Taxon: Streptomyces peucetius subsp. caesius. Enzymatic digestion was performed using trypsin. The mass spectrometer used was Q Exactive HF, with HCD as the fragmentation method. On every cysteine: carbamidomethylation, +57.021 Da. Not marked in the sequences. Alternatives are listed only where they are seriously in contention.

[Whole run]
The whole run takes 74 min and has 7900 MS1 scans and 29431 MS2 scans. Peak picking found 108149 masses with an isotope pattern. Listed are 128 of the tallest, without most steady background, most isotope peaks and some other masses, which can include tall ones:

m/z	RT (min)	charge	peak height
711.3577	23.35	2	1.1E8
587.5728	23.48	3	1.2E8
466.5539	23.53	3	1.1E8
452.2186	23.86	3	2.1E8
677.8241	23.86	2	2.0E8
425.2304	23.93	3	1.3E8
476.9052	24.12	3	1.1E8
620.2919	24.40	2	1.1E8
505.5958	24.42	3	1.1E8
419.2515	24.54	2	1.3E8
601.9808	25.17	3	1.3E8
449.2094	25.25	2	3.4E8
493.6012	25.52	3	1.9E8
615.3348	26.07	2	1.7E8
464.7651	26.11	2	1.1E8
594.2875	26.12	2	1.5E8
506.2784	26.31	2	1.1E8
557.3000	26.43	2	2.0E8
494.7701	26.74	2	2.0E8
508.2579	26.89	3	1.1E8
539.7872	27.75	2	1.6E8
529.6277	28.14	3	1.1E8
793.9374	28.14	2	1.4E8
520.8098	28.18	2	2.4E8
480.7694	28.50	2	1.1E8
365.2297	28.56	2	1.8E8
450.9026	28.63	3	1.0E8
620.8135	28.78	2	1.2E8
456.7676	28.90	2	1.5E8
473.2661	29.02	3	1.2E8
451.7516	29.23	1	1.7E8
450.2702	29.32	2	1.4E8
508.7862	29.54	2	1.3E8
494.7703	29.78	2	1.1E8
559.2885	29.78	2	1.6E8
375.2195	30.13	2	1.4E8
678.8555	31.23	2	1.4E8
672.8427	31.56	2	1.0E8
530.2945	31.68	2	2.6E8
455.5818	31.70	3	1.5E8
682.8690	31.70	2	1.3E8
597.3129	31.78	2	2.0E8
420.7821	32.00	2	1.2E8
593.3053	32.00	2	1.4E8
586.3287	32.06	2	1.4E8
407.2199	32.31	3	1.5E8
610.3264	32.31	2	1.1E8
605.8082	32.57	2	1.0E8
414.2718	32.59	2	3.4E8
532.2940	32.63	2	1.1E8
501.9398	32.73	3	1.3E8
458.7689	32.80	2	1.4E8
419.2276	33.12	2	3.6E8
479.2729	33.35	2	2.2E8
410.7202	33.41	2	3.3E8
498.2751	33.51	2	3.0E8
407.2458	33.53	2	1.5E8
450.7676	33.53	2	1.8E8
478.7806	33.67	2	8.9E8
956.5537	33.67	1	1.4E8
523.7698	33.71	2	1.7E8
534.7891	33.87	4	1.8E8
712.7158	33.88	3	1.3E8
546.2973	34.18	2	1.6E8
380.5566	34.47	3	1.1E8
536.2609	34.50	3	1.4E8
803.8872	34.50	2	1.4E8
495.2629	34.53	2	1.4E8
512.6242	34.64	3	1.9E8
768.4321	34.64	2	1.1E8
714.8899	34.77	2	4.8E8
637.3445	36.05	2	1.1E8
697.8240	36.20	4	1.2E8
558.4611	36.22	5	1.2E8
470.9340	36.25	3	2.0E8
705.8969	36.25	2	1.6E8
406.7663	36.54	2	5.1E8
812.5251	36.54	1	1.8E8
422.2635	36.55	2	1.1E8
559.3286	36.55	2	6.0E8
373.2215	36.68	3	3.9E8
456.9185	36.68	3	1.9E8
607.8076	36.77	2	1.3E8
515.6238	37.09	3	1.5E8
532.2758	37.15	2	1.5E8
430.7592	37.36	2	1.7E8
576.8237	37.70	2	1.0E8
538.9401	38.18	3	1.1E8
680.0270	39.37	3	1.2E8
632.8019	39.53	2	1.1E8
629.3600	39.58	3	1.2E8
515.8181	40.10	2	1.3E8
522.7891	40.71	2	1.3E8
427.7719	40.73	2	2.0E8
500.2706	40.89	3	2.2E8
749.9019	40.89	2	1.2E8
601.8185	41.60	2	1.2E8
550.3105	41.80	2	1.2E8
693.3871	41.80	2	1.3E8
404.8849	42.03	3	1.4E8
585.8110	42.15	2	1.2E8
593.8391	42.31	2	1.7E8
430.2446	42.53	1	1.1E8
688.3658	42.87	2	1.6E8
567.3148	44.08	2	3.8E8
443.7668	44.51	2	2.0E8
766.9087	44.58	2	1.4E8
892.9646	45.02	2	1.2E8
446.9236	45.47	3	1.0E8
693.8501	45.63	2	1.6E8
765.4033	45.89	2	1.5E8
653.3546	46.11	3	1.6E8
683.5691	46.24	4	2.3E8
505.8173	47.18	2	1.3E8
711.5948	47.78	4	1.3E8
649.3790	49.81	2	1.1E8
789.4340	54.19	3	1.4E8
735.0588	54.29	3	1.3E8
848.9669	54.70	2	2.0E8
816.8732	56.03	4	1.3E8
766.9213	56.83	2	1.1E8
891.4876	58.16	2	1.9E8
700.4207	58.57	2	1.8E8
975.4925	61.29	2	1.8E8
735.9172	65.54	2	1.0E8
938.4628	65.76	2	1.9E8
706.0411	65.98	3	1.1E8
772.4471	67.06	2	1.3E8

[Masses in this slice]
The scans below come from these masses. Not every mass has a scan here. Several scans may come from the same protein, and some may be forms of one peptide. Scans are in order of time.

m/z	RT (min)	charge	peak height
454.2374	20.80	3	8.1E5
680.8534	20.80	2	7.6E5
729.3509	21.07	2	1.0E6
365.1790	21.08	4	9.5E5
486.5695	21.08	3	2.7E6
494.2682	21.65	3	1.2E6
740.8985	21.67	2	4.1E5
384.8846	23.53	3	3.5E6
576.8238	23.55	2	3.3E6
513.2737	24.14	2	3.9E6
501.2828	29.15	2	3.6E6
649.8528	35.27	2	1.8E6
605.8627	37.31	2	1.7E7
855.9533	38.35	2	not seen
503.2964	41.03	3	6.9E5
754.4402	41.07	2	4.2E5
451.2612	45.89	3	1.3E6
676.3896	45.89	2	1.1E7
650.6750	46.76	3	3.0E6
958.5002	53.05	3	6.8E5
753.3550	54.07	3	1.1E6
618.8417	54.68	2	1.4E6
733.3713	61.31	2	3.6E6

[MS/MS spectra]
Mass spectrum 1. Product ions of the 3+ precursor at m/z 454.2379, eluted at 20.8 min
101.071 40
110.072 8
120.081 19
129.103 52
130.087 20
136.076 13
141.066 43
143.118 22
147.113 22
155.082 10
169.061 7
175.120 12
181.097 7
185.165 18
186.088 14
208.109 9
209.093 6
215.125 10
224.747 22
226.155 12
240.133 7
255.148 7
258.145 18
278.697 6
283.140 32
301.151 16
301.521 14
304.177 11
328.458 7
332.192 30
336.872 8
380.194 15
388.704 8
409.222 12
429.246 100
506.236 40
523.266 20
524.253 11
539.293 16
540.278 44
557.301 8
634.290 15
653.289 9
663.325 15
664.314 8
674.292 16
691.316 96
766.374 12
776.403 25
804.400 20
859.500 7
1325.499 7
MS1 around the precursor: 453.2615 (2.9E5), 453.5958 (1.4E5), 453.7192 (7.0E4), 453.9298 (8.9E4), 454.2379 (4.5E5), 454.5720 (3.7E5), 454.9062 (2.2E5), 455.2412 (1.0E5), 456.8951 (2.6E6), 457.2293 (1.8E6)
Interpreted peaks:
| m/z | ion |
|---|---|
| 147.113 | y1 |
| 332.192 | y3 |
| 429.246 | y4 |
| 215.125 | y4 2+ |
| 557.301 | y5 |
| 304.177 | b2 |
| 506.236 | b4 |
| 634.290 | b5 |
| 691.316 | b6 |
| 804.400 | b7 |
| 129.103 | y1-H2O |
| 130.087 | y1-NH3 |
| 258.145 | y2-NH3 |
| 540.278 | y5-NH3 |
| 674.292 | b6-NH3 |
| 663.325 | a6 |
| 776.403 | a7 |
| 155.082 | int PG |
| 186.088 | int QG |
| 283.140 | int QPG |
| 101.071 | imm(Q) |
| 120.081 | imm(F) |
Putative peptide: FRSDQGLQPGQK
Probability: 0.99

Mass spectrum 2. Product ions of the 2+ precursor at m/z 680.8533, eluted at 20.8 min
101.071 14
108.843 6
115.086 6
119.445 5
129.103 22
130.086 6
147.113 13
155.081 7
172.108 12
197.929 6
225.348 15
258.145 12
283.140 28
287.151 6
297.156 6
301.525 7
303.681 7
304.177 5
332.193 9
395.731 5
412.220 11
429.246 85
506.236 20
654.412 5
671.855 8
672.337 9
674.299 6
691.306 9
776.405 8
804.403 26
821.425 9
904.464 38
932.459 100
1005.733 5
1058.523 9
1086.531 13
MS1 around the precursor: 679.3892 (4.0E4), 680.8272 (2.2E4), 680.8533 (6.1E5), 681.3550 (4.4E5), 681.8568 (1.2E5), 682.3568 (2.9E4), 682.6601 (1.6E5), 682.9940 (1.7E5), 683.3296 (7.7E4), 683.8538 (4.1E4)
The same neutral mass as scan 1, at another charge and at about the same time. Shared peaks include that scan's b2, b4, b7, y1, y3 and y4.
Interpreted peaks:
| m/z | ion |
|---|---|
| 147.113 | y1 |
| 332.193 | y3 |
| 429.246 | y4 |
| 304.177 | b2 |
| 506.236 | b4 |
| 804.403 | b7 |
| 932.459 | b8 |
| 1086.531 | b10 |
| 129.103 | y1-H2O |
| 130.086 | y1-NH3 |
| 258.145 | y2-NH3 |
| 412.220 | y4-NH3 |
| 287.151 | b2-NH3 |
| 776.405 | a7 |
| 904.464 | a8 |
| 672.337 | precursor-NH3 2+ |
| 155.081 | int PG |
| 283.140 | int QPG |
| 101.071 | imm(Q) |
Putative peptide: FRSDQGLQPGQK
Probability: 0.99

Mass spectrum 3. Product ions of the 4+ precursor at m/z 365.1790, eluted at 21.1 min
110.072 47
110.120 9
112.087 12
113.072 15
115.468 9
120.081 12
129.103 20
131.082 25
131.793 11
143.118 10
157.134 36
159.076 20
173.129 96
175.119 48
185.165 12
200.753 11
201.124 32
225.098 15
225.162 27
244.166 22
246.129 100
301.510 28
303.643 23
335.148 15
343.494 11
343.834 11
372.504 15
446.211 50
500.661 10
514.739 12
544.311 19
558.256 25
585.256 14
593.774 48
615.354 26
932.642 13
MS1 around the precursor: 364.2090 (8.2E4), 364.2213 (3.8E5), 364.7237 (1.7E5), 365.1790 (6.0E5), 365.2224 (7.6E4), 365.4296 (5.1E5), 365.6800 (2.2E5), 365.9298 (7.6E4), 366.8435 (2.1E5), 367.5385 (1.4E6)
Interpreted peaks:
| m/z | ion |
|---|---|
| 175.119 | y1 |
| 246.129 | y3 2+ |
| 303.643 | y4 2+ |
| 446.211 | y7 2+ |
| 514.739 | y8 2+ |
| 343.494 | y8 3+ |
| 558.256 | y9 2+ |
| 372.504 | y9 3+ |
| 593.774 | y10 2+ |
| 159.076 | b2 |
| 585.256 | y10-NH3 2+ |
| 131.082 | a2 |
| 244.166 | a3 |
| 173.129 | int SL-CO |
| 201.124 | int SL |
| 225.098 | int SH |
| 110.072 | imm(H) |
| 112.087 | imm(R-NH3) |
Putative peptide: ASLASHGLDDCRR
Probability: 0.99

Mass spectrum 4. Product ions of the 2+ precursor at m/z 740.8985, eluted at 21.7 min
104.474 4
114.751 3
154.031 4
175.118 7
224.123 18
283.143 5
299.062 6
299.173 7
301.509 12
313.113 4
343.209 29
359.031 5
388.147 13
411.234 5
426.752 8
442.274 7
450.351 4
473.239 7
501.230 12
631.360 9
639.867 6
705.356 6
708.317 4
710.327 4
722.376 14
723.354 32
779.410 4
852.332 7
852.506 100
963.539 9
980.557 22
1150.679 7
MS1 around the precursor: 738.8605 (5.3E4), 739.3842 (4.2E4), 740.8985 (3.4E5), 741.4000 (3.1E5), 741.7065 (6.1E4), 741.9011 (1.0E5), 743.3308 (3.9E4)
Interpreted peaks:
| m/z | ion |
|---|---|
| 175.118 | y1 |
| 343.209 | y3 |
| 442.274 | y4 |
| 852.506 | y8 |
| 426.752 | y8 2+ |
| 980.557 | y9 |
| 1150.679 | y11 |
| 639.867 | y12 2+ |
| 388.147 | b4 |
| 501.230 | b5 |
| 963.539 | y9-NH3 |
| 631.360 | y12-NH3 2+ |
| 313.113 | b3-H2O |
| 299.173 | int QGL |
| 411.234 | int PGQK |
Putative peptide: SDQGLQPGQKVPAR
Probability: 0.99

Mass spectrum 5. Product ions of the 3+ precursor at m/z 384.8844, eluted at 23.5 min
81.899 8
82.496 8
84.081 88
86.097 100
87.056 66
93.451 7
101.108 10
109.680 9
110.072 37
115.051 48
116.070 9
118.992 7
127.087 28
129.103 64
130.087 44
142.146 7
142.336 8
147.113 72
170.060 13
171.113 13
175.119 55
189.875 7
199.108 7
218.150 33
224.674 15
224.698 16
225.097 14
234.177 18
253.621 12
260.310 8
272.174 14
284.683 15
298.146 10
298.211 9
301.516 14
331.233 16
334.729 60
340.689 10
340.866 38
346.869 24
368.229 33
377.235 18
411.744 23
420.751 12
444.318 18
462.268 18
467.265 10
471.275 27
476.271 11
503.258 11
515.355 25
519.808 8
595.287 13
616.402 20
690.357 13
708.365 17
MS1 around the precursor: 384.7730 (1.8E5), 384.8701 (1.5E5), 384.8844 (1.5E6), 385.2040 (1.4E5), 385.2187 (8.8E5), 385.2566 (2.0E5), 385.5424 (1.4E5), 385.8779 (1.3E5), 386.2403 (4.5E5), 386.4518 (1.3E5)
Interpreted peaks:
| m/z | ion |
|---|---|
| 147.113 | y1 |
| 218.150 | y2 |
| 331.233 | y3 |
| 444.318 | y4 |
| 515.355 | y5 |
| 616.402 | y6 |
| 377.235 | y7 2+ |
| 420.751 | y8 2+ |
| 471.275 | y9 2+ |
| 346.869 | y10 3+ |
| 115.051 | b2 |
| 129.103 | y1-H2O |
| 130.087 | y1-NH3 |
| 368.229 | y7-H2O 2+ |
| 411.744 | y8-H2O 2+ |
| 462.268 | y9-H2O 2+ |
| 87.056 | a2 |
| 171.113 | int PT-CO |
| 199.108 | int PT |
| 225.097 | int SH |
| 298.211 | int AIL |
| 595.287 | int PTSHTA |
| 84.081 | imm(K-NH3) |
| 86.097 | imm(L/I) |
| 101.108 | imm(K) |
| 110.072 | imm(H) |
Putative peptide: GGPTSHTAILAK
Probability: 0.99

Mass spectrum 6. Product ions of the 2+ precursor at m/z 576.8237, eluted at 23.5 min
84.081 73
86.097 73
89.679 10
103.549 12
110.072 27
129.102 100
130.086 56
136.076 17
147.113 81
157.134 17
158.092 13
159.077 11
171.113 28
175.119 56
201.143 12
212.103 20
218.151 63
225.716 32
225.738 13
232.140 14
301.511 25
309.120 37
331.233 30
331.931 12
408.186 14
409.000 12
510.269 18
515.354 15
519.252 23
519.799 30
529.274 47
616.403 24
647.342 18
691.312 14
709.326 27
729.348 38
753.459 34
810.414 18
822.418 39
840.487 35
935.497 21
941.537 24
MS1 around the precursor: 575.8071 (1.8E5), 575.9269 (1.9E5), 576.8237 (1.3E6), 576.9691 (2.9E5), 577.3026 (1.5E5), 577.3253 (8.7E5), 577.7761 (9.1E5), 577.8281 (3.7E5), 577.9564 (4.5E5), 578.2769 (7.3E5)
The same neutral mass as scan 5, in a different charge state and at about the same time. Shared peaks include that scan's y1, y2, y3, y5 and y6.
Interpreted peaks:
| m/z | ion |
|---|---|
| 147.113 | y1 |
| 218.151 | y2 |
| 331.233 | y3 |
| 515.354 | y5 |
| 616.403 | y6 |
| 753.459 | y7 |
| 840.487 | y8 |
| 941.537 | y9 |
| 519.799 | y10 2+ |
| 212.103 | b3 |
| 709.326 | b8 |
| 822.418 | b9 |
| 935.497 | b10 |
| 129.102 | y1-H2O |
| 130.086 | y1-NH3 |
| 691.312 | b8-H2O |
| 84.081 | imm(K-NH3) |
| 86.097 | imm(L/I) |
| 110.072 | imm(H) |
Putative peptide: GGPTSHTAILAK
Probability: 0.99

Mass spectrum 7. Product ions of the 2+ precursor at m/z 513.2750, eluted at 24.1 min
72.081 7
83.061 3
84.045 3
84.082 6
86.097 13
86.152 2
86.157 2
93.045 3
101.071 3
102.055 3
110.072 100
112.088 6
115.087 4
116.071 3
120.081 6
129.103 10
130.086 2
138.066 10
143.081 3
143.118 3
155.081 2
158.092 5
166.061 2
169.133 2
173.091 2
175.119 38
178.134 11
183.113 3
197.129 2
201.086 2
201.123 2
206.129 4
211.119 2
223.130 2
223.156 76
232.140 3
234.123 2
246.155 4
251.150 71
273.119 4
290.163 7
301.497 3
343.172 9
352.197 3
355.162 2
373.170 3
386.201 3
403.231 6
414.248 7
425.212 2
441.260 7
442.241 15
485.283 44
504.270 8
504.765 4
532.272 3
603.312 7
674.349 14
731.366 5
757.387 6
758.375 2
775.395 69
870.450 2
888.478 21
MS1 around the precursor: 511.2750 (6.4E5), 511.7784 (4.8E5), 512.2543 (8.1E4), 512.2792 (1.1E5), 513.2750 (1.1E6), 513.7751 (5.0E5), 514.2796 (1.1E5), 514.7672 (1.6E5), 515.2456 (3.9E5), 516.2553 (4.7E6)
Interpreted peaks:
| m/z | ion |
|---|---|
| 175.119 | y1 |
| 403.231 | y3 |
| 532.272 | y4 |
| 603.312 | y5 |
| 674.349 | y6 |
| 775.395 | y7 |
| 888.478 | y8 |
| 251.150 | b2 |
| 352.197 | b3 |
| 158.092 | y1-NH3 |
| 273.119 | y2-NH3 |
| 386.201 | y3-NH3 |
| 757.387 | y7-H2O |
| 758.375 | y7-NH3 |
| 223.156 | a2 |
| 504.270 | precursor-H2O 2+ |
| 504.765 | precursor-NH3 2+ |
| 115.087 | int AA-CO |
| 143.081 | int AA |
| 155.081 | int TA-H2O |
| 173.091 | int TA |
| 201.086 | int AE |
| 373.170 | int TAAE |
| 84.045 | imm(E-H2O) |
| 86.097 | imm(L/I) |
| 102.055 | imm(E) |
| 110.072 | imm(H) |
| 112.088 | imm(R-NH3) |
Putative peptide: HLTAAELDR
Probability: 0.99

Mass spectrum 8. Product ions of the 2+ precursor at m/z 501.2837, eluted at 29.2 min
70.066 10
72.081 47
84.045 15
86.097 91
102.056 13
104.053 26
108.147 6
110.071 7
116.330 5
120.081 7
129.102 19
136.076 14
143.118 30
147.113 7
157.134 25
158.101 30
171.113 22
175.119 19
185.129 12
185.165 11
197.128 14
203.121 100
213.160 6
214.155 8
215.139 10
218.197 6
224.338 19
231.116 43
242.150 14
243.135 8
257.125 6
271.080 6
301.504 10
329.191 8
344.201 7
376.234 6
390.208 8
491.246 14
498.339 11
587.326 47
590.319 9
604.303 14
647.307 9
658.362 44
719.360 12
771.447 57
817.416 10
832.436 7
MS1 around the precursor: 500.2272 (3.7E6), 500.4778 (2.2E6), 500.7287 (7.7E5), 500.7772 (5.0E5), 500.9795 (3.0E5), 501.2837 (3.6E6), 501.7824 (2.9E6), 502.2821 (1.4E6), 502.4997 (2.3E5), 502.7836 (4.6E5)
Interpreted peaks:
| m/z | ion |
|---|---|
| 175.119 | y1 |
| 587.326 | y5 |
| 658.362 | y6 |
| 771.447 | y7 |
| 231.116 | b2 |
| 344.201 | b3 |
| 203.121 | a2 |
| 157.134 | int LA-CO |
| 185.129 | int LA |
| 185.165 | int VL-CO |
| 213.160 | int VL |
| 242.150 | int LAG |
| 257.125 | int AGQ |
| 72.081 | imm(V) |
| 84.045 | imm(Q-NH3) |
| 86.097 | imm(L/I) |
| 104.053 | imm(M) |
Putative peptide: MVLAGQVQR
Probability: 0.98

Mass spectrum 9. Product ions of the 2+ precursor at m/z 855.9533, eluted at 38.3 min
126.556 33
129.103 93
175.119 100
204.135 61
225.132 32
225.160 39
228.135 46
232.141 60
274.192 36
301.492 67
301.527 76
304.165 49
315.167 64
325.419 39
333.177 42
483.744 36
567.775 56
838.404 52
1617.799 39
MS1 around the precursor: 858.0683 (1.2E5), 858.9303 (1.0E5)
Interpreted peaks: none
Putative peptide: unknown

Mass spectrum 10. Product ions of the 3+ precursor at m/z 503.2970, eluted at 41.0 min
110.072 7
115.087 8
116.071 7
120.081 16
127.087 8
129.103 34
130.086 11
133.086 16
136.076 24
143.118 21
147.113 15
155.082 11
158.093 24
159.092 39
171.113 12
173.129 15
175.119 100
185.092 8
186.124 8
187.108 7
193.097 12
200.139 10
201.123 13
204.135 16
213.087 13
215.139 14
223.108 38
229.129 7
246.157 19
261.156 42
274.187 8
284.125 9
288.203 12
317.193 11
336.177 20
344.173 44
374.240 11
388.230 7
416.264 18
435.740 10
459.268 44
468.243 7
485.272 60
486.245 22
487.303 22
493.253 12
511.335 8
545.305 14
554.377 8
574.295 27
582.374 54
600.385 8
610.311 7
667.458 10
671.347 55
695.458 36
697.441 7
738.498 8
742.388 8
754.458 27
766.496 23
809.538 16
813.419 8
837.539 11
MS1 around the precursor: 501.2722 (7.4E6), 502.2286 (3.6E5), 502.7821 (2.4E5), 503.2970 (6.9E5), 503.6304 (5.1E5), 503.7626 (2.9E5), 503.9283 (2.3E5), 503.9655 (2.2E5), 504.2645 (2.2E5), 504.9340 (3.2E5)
Interpreted peaks:
| m/z | ion |
|---|---|
| 175.119 | y1 |
| 246.157 | y2 |
| 317.193 | y3 |
| 388.230 | y4 |
| 459.268 | y5 |
| 574.295 | y6 |
| 671.347 | y7 |
| 336.177 | y7 2+ |
| 742.388 | y8 |
| 813.419 | y9 |
| 511.335 | b5 |
| 582.374 | b6 |
| 695.458 | b7 |
| 766.496 | b8 |
| 837.539 | b9 |
| 158.093 | y1-NH3 |
| 229.129 | y2-NH3 |
| 127.087 | b2-NH3 2+ |
| 554.377 | a6 |
| 667.458 | a7 |
| 738.498 | a8 |
| 809.538 | a9 |
| 284.125 | int APD |
Putative peptide: RLAGLALAAPDAAAAR
Probability: 0.99

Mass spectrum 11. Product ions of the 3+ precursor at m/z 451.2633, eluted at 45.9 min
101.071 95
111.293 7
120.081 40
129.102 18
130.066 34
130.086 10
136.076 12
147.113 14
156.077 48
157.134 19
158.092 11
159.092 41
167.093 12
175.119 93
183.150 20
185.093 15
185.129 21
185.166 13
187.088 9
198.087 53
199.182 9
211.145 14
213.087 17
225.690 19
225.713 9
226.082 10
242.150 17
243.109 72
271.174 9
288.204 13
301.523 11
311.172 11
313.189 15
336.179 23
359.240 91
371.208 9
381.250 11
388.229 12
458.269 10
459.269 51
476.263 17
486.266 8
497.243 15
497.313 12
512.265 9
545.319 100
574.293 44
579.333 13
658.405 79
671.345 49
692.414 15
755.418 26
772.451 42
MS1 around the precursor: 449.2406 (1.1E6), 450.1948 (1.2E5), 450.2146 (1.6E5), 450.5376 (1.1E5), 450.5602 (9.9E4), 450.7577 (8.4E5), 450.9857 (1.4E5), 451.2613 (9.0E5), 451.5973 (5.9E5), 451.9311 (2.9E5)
Relative to scan 10, this peptide measures about 156.10 Da lighter. Shared peaks include scan 10's y1, y4, y5, y6, y7 and y7 2+.
Interpreted peaks:
| m/z | ion |
|---|---|
| 175.119 | y1 |
| 388.229 | y4 |
| 459.269 | y5 |
| 574.293 | y6 |
| 671.345 | y7 |
| 336.179 | y7 2+ |
| 185.129 | b2 |
| 242.150 | b3 |
| 158.092 | y1-NH3 |
| 371.208 | y4-NH3 |
| 157.134 | a2 |
| 313.189 | int AGLA |
Putative peptide: LAGLALAAPDAAAAR
Probability: 0.99

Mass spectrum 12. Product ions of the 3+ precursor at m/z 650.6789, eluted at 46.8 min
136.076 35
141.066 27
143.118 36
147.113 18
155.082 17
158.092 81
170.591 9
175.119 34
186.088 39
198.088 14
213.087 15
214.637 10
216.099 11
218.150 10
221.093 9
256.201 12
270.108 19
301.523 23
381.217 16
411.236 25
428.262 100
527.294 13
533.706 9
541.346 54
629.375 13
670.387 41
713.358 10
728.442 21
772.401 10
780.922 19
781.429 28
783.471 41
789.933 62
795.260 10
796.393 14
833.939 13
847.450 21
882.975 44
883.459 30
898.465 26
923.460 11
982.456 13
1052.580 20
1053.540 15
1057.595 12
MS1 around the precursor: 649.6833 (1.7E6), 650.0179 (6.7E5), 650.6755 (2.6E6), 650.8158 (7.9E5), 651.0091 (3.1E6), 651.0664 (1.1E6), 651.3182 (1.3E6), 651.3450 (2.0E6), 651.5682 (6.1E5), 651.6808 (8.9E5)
Interpreted peaks:
| m/z | ion |
|---|---|
| 175.119 | y1 |
| 428.262 | y4 |
| 214.637 | y4 2+ |
| 541.346 | y5 |
| 670.387 | y6 |
| 783.471 | y7 |
| 1052.580 | y10 |
| 789.933 | y14 2+ |
| 847.450 | y15 2+ |
| 882.975 | y16 2+ |
| 186.088 | b2 |
| 411.236 | y4-NH3 |
| 780.922 | y14-H2O 2+ |
| 781.429 | y14-NH3 2+ |
| 158.092 | a2 |
| 155.082 | int GP |
| 213.087 | int PD |
| 270.108 | int GPD |
| 527.294 | int QRLE |
Putative peptide: NAADQRLEGPDIELPGVR
Probability: 0.90

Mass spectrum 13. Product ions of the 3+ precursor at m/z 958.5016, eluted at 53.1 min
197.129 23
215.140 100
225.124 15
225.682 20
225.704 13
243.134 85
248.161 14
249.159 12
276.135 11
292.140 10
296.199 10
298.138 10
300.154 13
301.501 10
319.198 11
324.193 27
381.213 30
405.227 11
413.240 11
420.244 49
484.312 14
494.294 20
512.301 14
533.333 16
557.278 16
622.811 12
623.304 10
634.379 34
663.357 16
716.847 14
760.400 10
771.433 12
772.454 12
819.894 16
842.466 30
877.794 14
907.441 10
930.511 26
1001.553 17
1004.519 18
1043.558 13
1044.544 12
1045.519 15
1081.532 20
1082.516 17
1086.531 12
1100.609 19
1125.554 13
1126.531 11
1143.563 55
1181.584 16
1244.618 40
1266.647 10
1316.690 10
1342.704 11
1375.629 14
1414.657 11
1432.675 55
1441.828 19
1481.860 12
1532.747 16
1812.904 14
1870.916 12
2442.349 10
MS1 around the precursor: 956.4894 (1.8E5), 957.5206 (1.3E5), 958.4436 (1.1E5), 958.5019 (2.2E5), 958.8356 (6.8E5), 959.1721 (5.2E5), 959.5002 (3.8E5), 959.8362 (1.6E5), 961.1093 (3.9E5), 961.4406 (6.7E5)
Interpreted peaks:
| m/z | ion |
|---|---|
| 248.161 | y2 |
| 319.198 | y3 |
| 420.244 | y4 |
| 533.333 | y5 |
| 634.379 | y6 |
| 771.433 | y7 |
| 842.466 | y8 |
| 1086.531 | y10 |
| 1143.563 | y11 |
| 1244.618 | y12 |
| 622.811 | y12 2+ |
| 1375.629 | y13 |
| 1432.675 | y14 |
| 716.847 | y14 2+ |
| 1812.904 | y18 |
| 1181.584 | y23 2+ |
| 1266.647 | y25 2+ |
| 877.794 | y26 3+ |
| 243.134 | b2 |
| 512.301 | b5 |
| 1441.828 | b14 |
| 1125.554 | y11-H2O |
| 1126.531 | y11-NH3 |
| 1414.657 | y14-H2O |
| 225.124 | b2-H2O |
| 324.193 | b3-H2O |
| 381.213 | b4-H2O |
| 494.294 | b5-H2O |
| 1043.558 | b10-H2O |
| 1044.544 | b10-NH3 |
| 663.357 | b13-NH3 2+ |
| 215.140 | a2 |
| 484.312 | a5 |
| 292.140 | int HGP |
| 405.227 | int HGPL |
Putative peptide: ELVGLLNQHGPLAVGMTGEDAHTITATK
Probability: 0.99

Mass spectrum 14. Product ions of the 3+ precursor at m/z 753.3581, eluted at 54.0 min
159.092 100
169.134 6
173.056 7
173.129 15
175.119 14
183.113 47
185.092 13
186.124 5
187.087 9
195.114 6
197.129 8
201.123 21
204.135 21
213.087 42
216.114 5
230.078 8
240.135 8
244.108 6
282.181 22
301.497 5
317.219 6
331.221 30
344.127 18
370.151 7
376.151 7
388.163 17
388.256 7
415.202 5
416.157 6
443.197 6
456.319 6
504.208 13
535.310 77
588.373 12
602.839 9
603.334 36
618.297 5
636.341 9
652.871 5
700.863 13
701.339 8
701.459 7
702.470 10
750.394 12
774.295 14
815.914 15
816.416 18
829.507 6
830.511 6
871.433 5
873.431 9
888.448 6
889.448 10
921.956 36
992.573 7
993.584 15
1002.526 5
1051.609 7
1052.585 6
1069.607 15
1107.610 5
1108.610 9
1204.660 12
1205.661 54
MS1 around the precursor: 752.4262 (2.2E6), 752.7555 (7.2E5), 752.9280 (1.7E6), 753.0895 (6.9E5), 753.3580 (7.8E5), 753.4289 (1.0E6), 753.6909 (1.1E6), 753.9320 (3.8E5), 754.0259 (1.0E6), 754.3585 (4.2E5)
Interpreted peaks:
| m/z | ion |
|---|---|
| 175.119 | y1 |
| 331.221 | y2 |
| 1069.607 | y10 |
| 535.310 | y10 2+ |
| 636.341 | y12 2+ |
| 700.863 | y13 2+ |
| 750.394 | y14 2+ |
| 815.914 | y15 2+ |
| 873.431 | y16 2+ |
| 921.956 | y17 2+ |
| 173.056 | b2 |
| 230.078 | b3 |
| 416.157 | b4 |
| 1051.609 | y10-H2O |
| 1052.585 | y10-NH3 |
| 388.163 | a4 |
| 344.127 | int PDM |
| 443.197 | int PDMV |
| 159.092 | imm(W) |
| 816.416 | y15 2+ isotope |
Putative peptide: DGGWPDMVESDPATAALVDRR
Probability: 0.99
Another precursor seems to contribute: VTVPDYQLSLAIGK [z=2] - b2 201.123, y2 204.135, y3 317.219, y4 388.256, y6 588.373, y7 701.459, y9 992.573, y10 1107.610, y11 1204.660

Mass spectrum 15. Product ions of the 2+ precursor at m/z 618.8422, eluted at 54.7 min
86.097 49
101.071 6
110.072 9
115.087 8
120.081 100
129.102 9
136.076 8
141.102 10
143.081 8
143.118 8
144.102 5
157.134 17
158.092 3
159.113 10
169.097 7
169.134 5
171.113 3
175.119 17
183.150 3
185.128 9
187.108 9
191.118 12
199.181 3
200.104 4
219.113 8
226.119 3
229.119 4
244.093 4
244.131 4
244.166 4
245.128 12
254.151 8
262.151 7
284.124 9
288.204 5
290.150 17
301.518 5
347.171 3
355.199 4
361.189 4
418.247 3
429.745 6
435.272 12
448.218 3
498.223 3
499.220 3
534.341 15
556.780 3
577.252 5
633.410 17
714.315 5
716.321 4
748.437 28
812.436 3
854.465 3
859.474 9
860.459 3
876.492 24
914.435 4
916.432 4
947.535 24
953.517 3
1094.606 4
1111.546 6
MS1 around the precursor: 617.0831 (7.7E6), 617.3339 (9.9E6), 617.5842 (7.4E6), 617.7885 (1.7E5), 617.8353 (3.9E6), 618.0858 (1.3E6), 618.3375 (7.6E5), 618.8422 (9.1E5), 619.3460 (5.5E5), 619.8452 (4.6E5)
Interpreted peaks:
| m/z | ion |
|---|---|
| 175.119 | y1 |
| 288.204 | y2 |
| 435.272 | y3 |
| 534.341 | y4 |
| 633.410 | y5 |
| 748.437 | y6 |
| 876.492 | y7 |
| 947.535 | y8 |
| 1094.606 | y9 |
| 143.081 | b2 |
| 290.150 | b3 |
| 361.189 | b4 |
| 158.092 | y1-NH3 |
| 418.247 | y3-NH3 |
| 859.474 | y7-NH3 |
| 429.745 | y7-H2O 2+ |
| 115.087 | a2 |
| 262.151 | a3 |
| 191.118 | int AF-CO |
| 200.104 | int AQ |
| 219.113 | int AF |
| 244.093 | int QD |
| 347.171 | int FAQ |
| 86.097 | imm(L/I) |
| 101.071 | imm(Q) |
| 120.081 | imm(F) |
Putative peptide: AAFAQDVVFLR
Probability: 0.99

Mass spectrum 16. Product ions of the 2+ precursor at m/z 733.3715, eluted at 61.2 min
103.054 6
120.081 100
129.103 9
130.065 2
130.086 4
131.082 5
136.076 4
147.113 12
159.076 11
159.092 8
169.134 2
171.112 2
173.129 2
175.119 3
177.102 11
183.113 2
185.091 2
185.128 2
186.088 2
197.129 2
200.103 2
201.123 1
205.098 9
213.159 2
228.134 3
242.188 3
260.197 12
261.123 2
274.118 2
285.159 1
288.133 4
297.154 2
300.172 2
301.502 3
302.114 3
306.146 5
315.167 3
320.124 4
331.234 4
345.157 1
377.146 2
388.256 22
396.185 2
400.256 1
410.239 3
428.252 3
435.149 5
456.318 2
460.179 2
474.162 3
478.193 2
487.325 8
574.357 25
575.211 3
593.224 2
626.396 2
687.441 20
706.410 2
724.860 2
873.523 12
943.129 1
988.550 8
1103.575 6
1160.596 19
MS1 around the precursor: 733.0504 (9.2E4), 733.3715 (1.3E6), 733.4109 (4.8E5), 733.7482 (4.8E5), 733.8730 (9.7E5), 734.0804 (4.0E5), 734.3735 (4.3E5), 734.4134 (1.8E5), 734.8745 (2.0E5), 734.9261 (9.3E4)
Interpreted peaks:
| m/z | ion |
|---|---|
| 147.113 | y1 |
| 260.197 | y2 |
| 331.234 | y3 |
| 388.256 | y4 |
| 487.325 | y5 |
| 574.357 | y6 |
| 687.441 | y7 |
| 873.523 | y8 |
| 988.550 | y9 |
| 1103.575 | y10 |
| 1160.596 | y11 |
| 159.076 | b2 |
| 306.146 | b3 |
| 478.193 | b5 |
| 593.224 | b6 |
| 129.103 | y1-H2O |
| 130.086 | y1-NH3 |
| 242.188 | y2-H2O |
| 288.133 | b3-H2O |
| 345.157 | b4-H2O |
| 460.179 | b5-H2O |
| 575.211 | b6-H2O |
| 131.082 | a2 |
| 724.860 | precursor-NH3 2+ |
| 173.129 | int LS-CO |
| 177.102 | int GF-CO |
| 183.113 | int LS-H2O |
| 185.128 | int AL |
| 201.123 | int LS |
| 205.098 | int GF |
| 228.134 | int VGA |
| 274.118 | int DW-CO |
| 300.172 | int WL |
| 302.114 | int DW |
| 315.167 | int SVGA |
| 320.124 | int FGD |
| 377.146 | int GFGD |
| 435.149 | int FGDD |
| 474.162 | int GDDW |
| 120.081 | imm(F) |
| 159.092 | imm(W) |
Putative peptide: TGFGDDWLSVGALK
Probability: 0.99

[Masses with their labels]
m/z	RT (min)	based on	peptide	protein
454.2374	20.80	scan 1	FRSDQGLQPGQK	valS
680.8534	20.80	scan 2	FRSDQGLQPGQK	valS
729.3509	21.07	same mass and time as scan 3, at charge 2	ASLASHGLDDCRR	ptsP
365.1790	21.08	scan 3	ASLASHGLDDCRR	ptsP
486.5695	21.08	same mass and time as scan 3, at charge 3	ASLASHGLDDCRR	ptsP
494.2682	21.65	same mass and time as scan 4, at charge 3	SDQGLQPGQKVPAR	valS
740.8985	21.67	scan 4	SDQGLQPGQKVPAR	valS
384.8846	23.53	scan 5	GGPTSHTAILAK	ptsP
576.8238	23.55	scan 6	GGPTSHTAILAK	ptsP
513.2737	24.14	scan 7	HLTAAELDR	Amidohydrolase (A0ABY6IHP6)
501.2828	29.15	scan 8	MVLAGQVQR	argB
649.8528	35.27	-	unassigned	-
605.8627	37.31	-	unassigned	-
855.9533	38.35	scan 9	unassigned	-
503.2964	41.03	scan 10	RLAGLALAAPDAAAAR	ptsP
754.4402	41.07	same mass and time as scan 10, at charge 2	RLAGLALAAPDAAAAR	ptsP
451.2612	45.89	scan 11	LAGLALAAPDAAAAR	ptsP
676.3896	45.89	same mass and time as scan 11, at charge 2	LAGLALAAPDAAAAR	ptsP
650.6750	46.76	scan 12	NAADQRLEGPDIELPGVR	-
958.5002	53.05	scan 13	ELVGLLNQHGPLAVGMTGEDAHTITATK	argB
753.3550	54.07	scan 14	DGGWPDMVESDPATAALVDRR	-
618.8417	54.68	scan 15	AAFAQDVVFLR	argB
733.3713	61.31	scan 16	TGFGDDWLSVGALK	Amidohydrolase (A0ABY6IHP6)

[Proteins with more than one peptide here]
- Scans 1, 2 and 4: 2 peptides of Valine--tRNA ligase (valS, A0ABY6I816). These scans cover residues 741-756 of its 873 residues.
- Scans 3, 5, 6, 10 and 11: 4 peptides of Phosphoenolpyruvate-protein phosphotransferase (ptsP, A0ABY6I060). These scans cover residues 198-209 and 534-561 of its 569 residues.
- Scans 7 and 16: 2 peptides of Amidohydrolase (OGH68_30865, A0ABY6IHP6). These scans cover residues 117-125 and 265-278 of its 526 residues.
- Scans 8, 13 and 15: 3 peptides of Acetylglutamate kinase (argB, A0ABY6I2V5). These scans cover residues 47-57 and 103-139 of its 300 residues.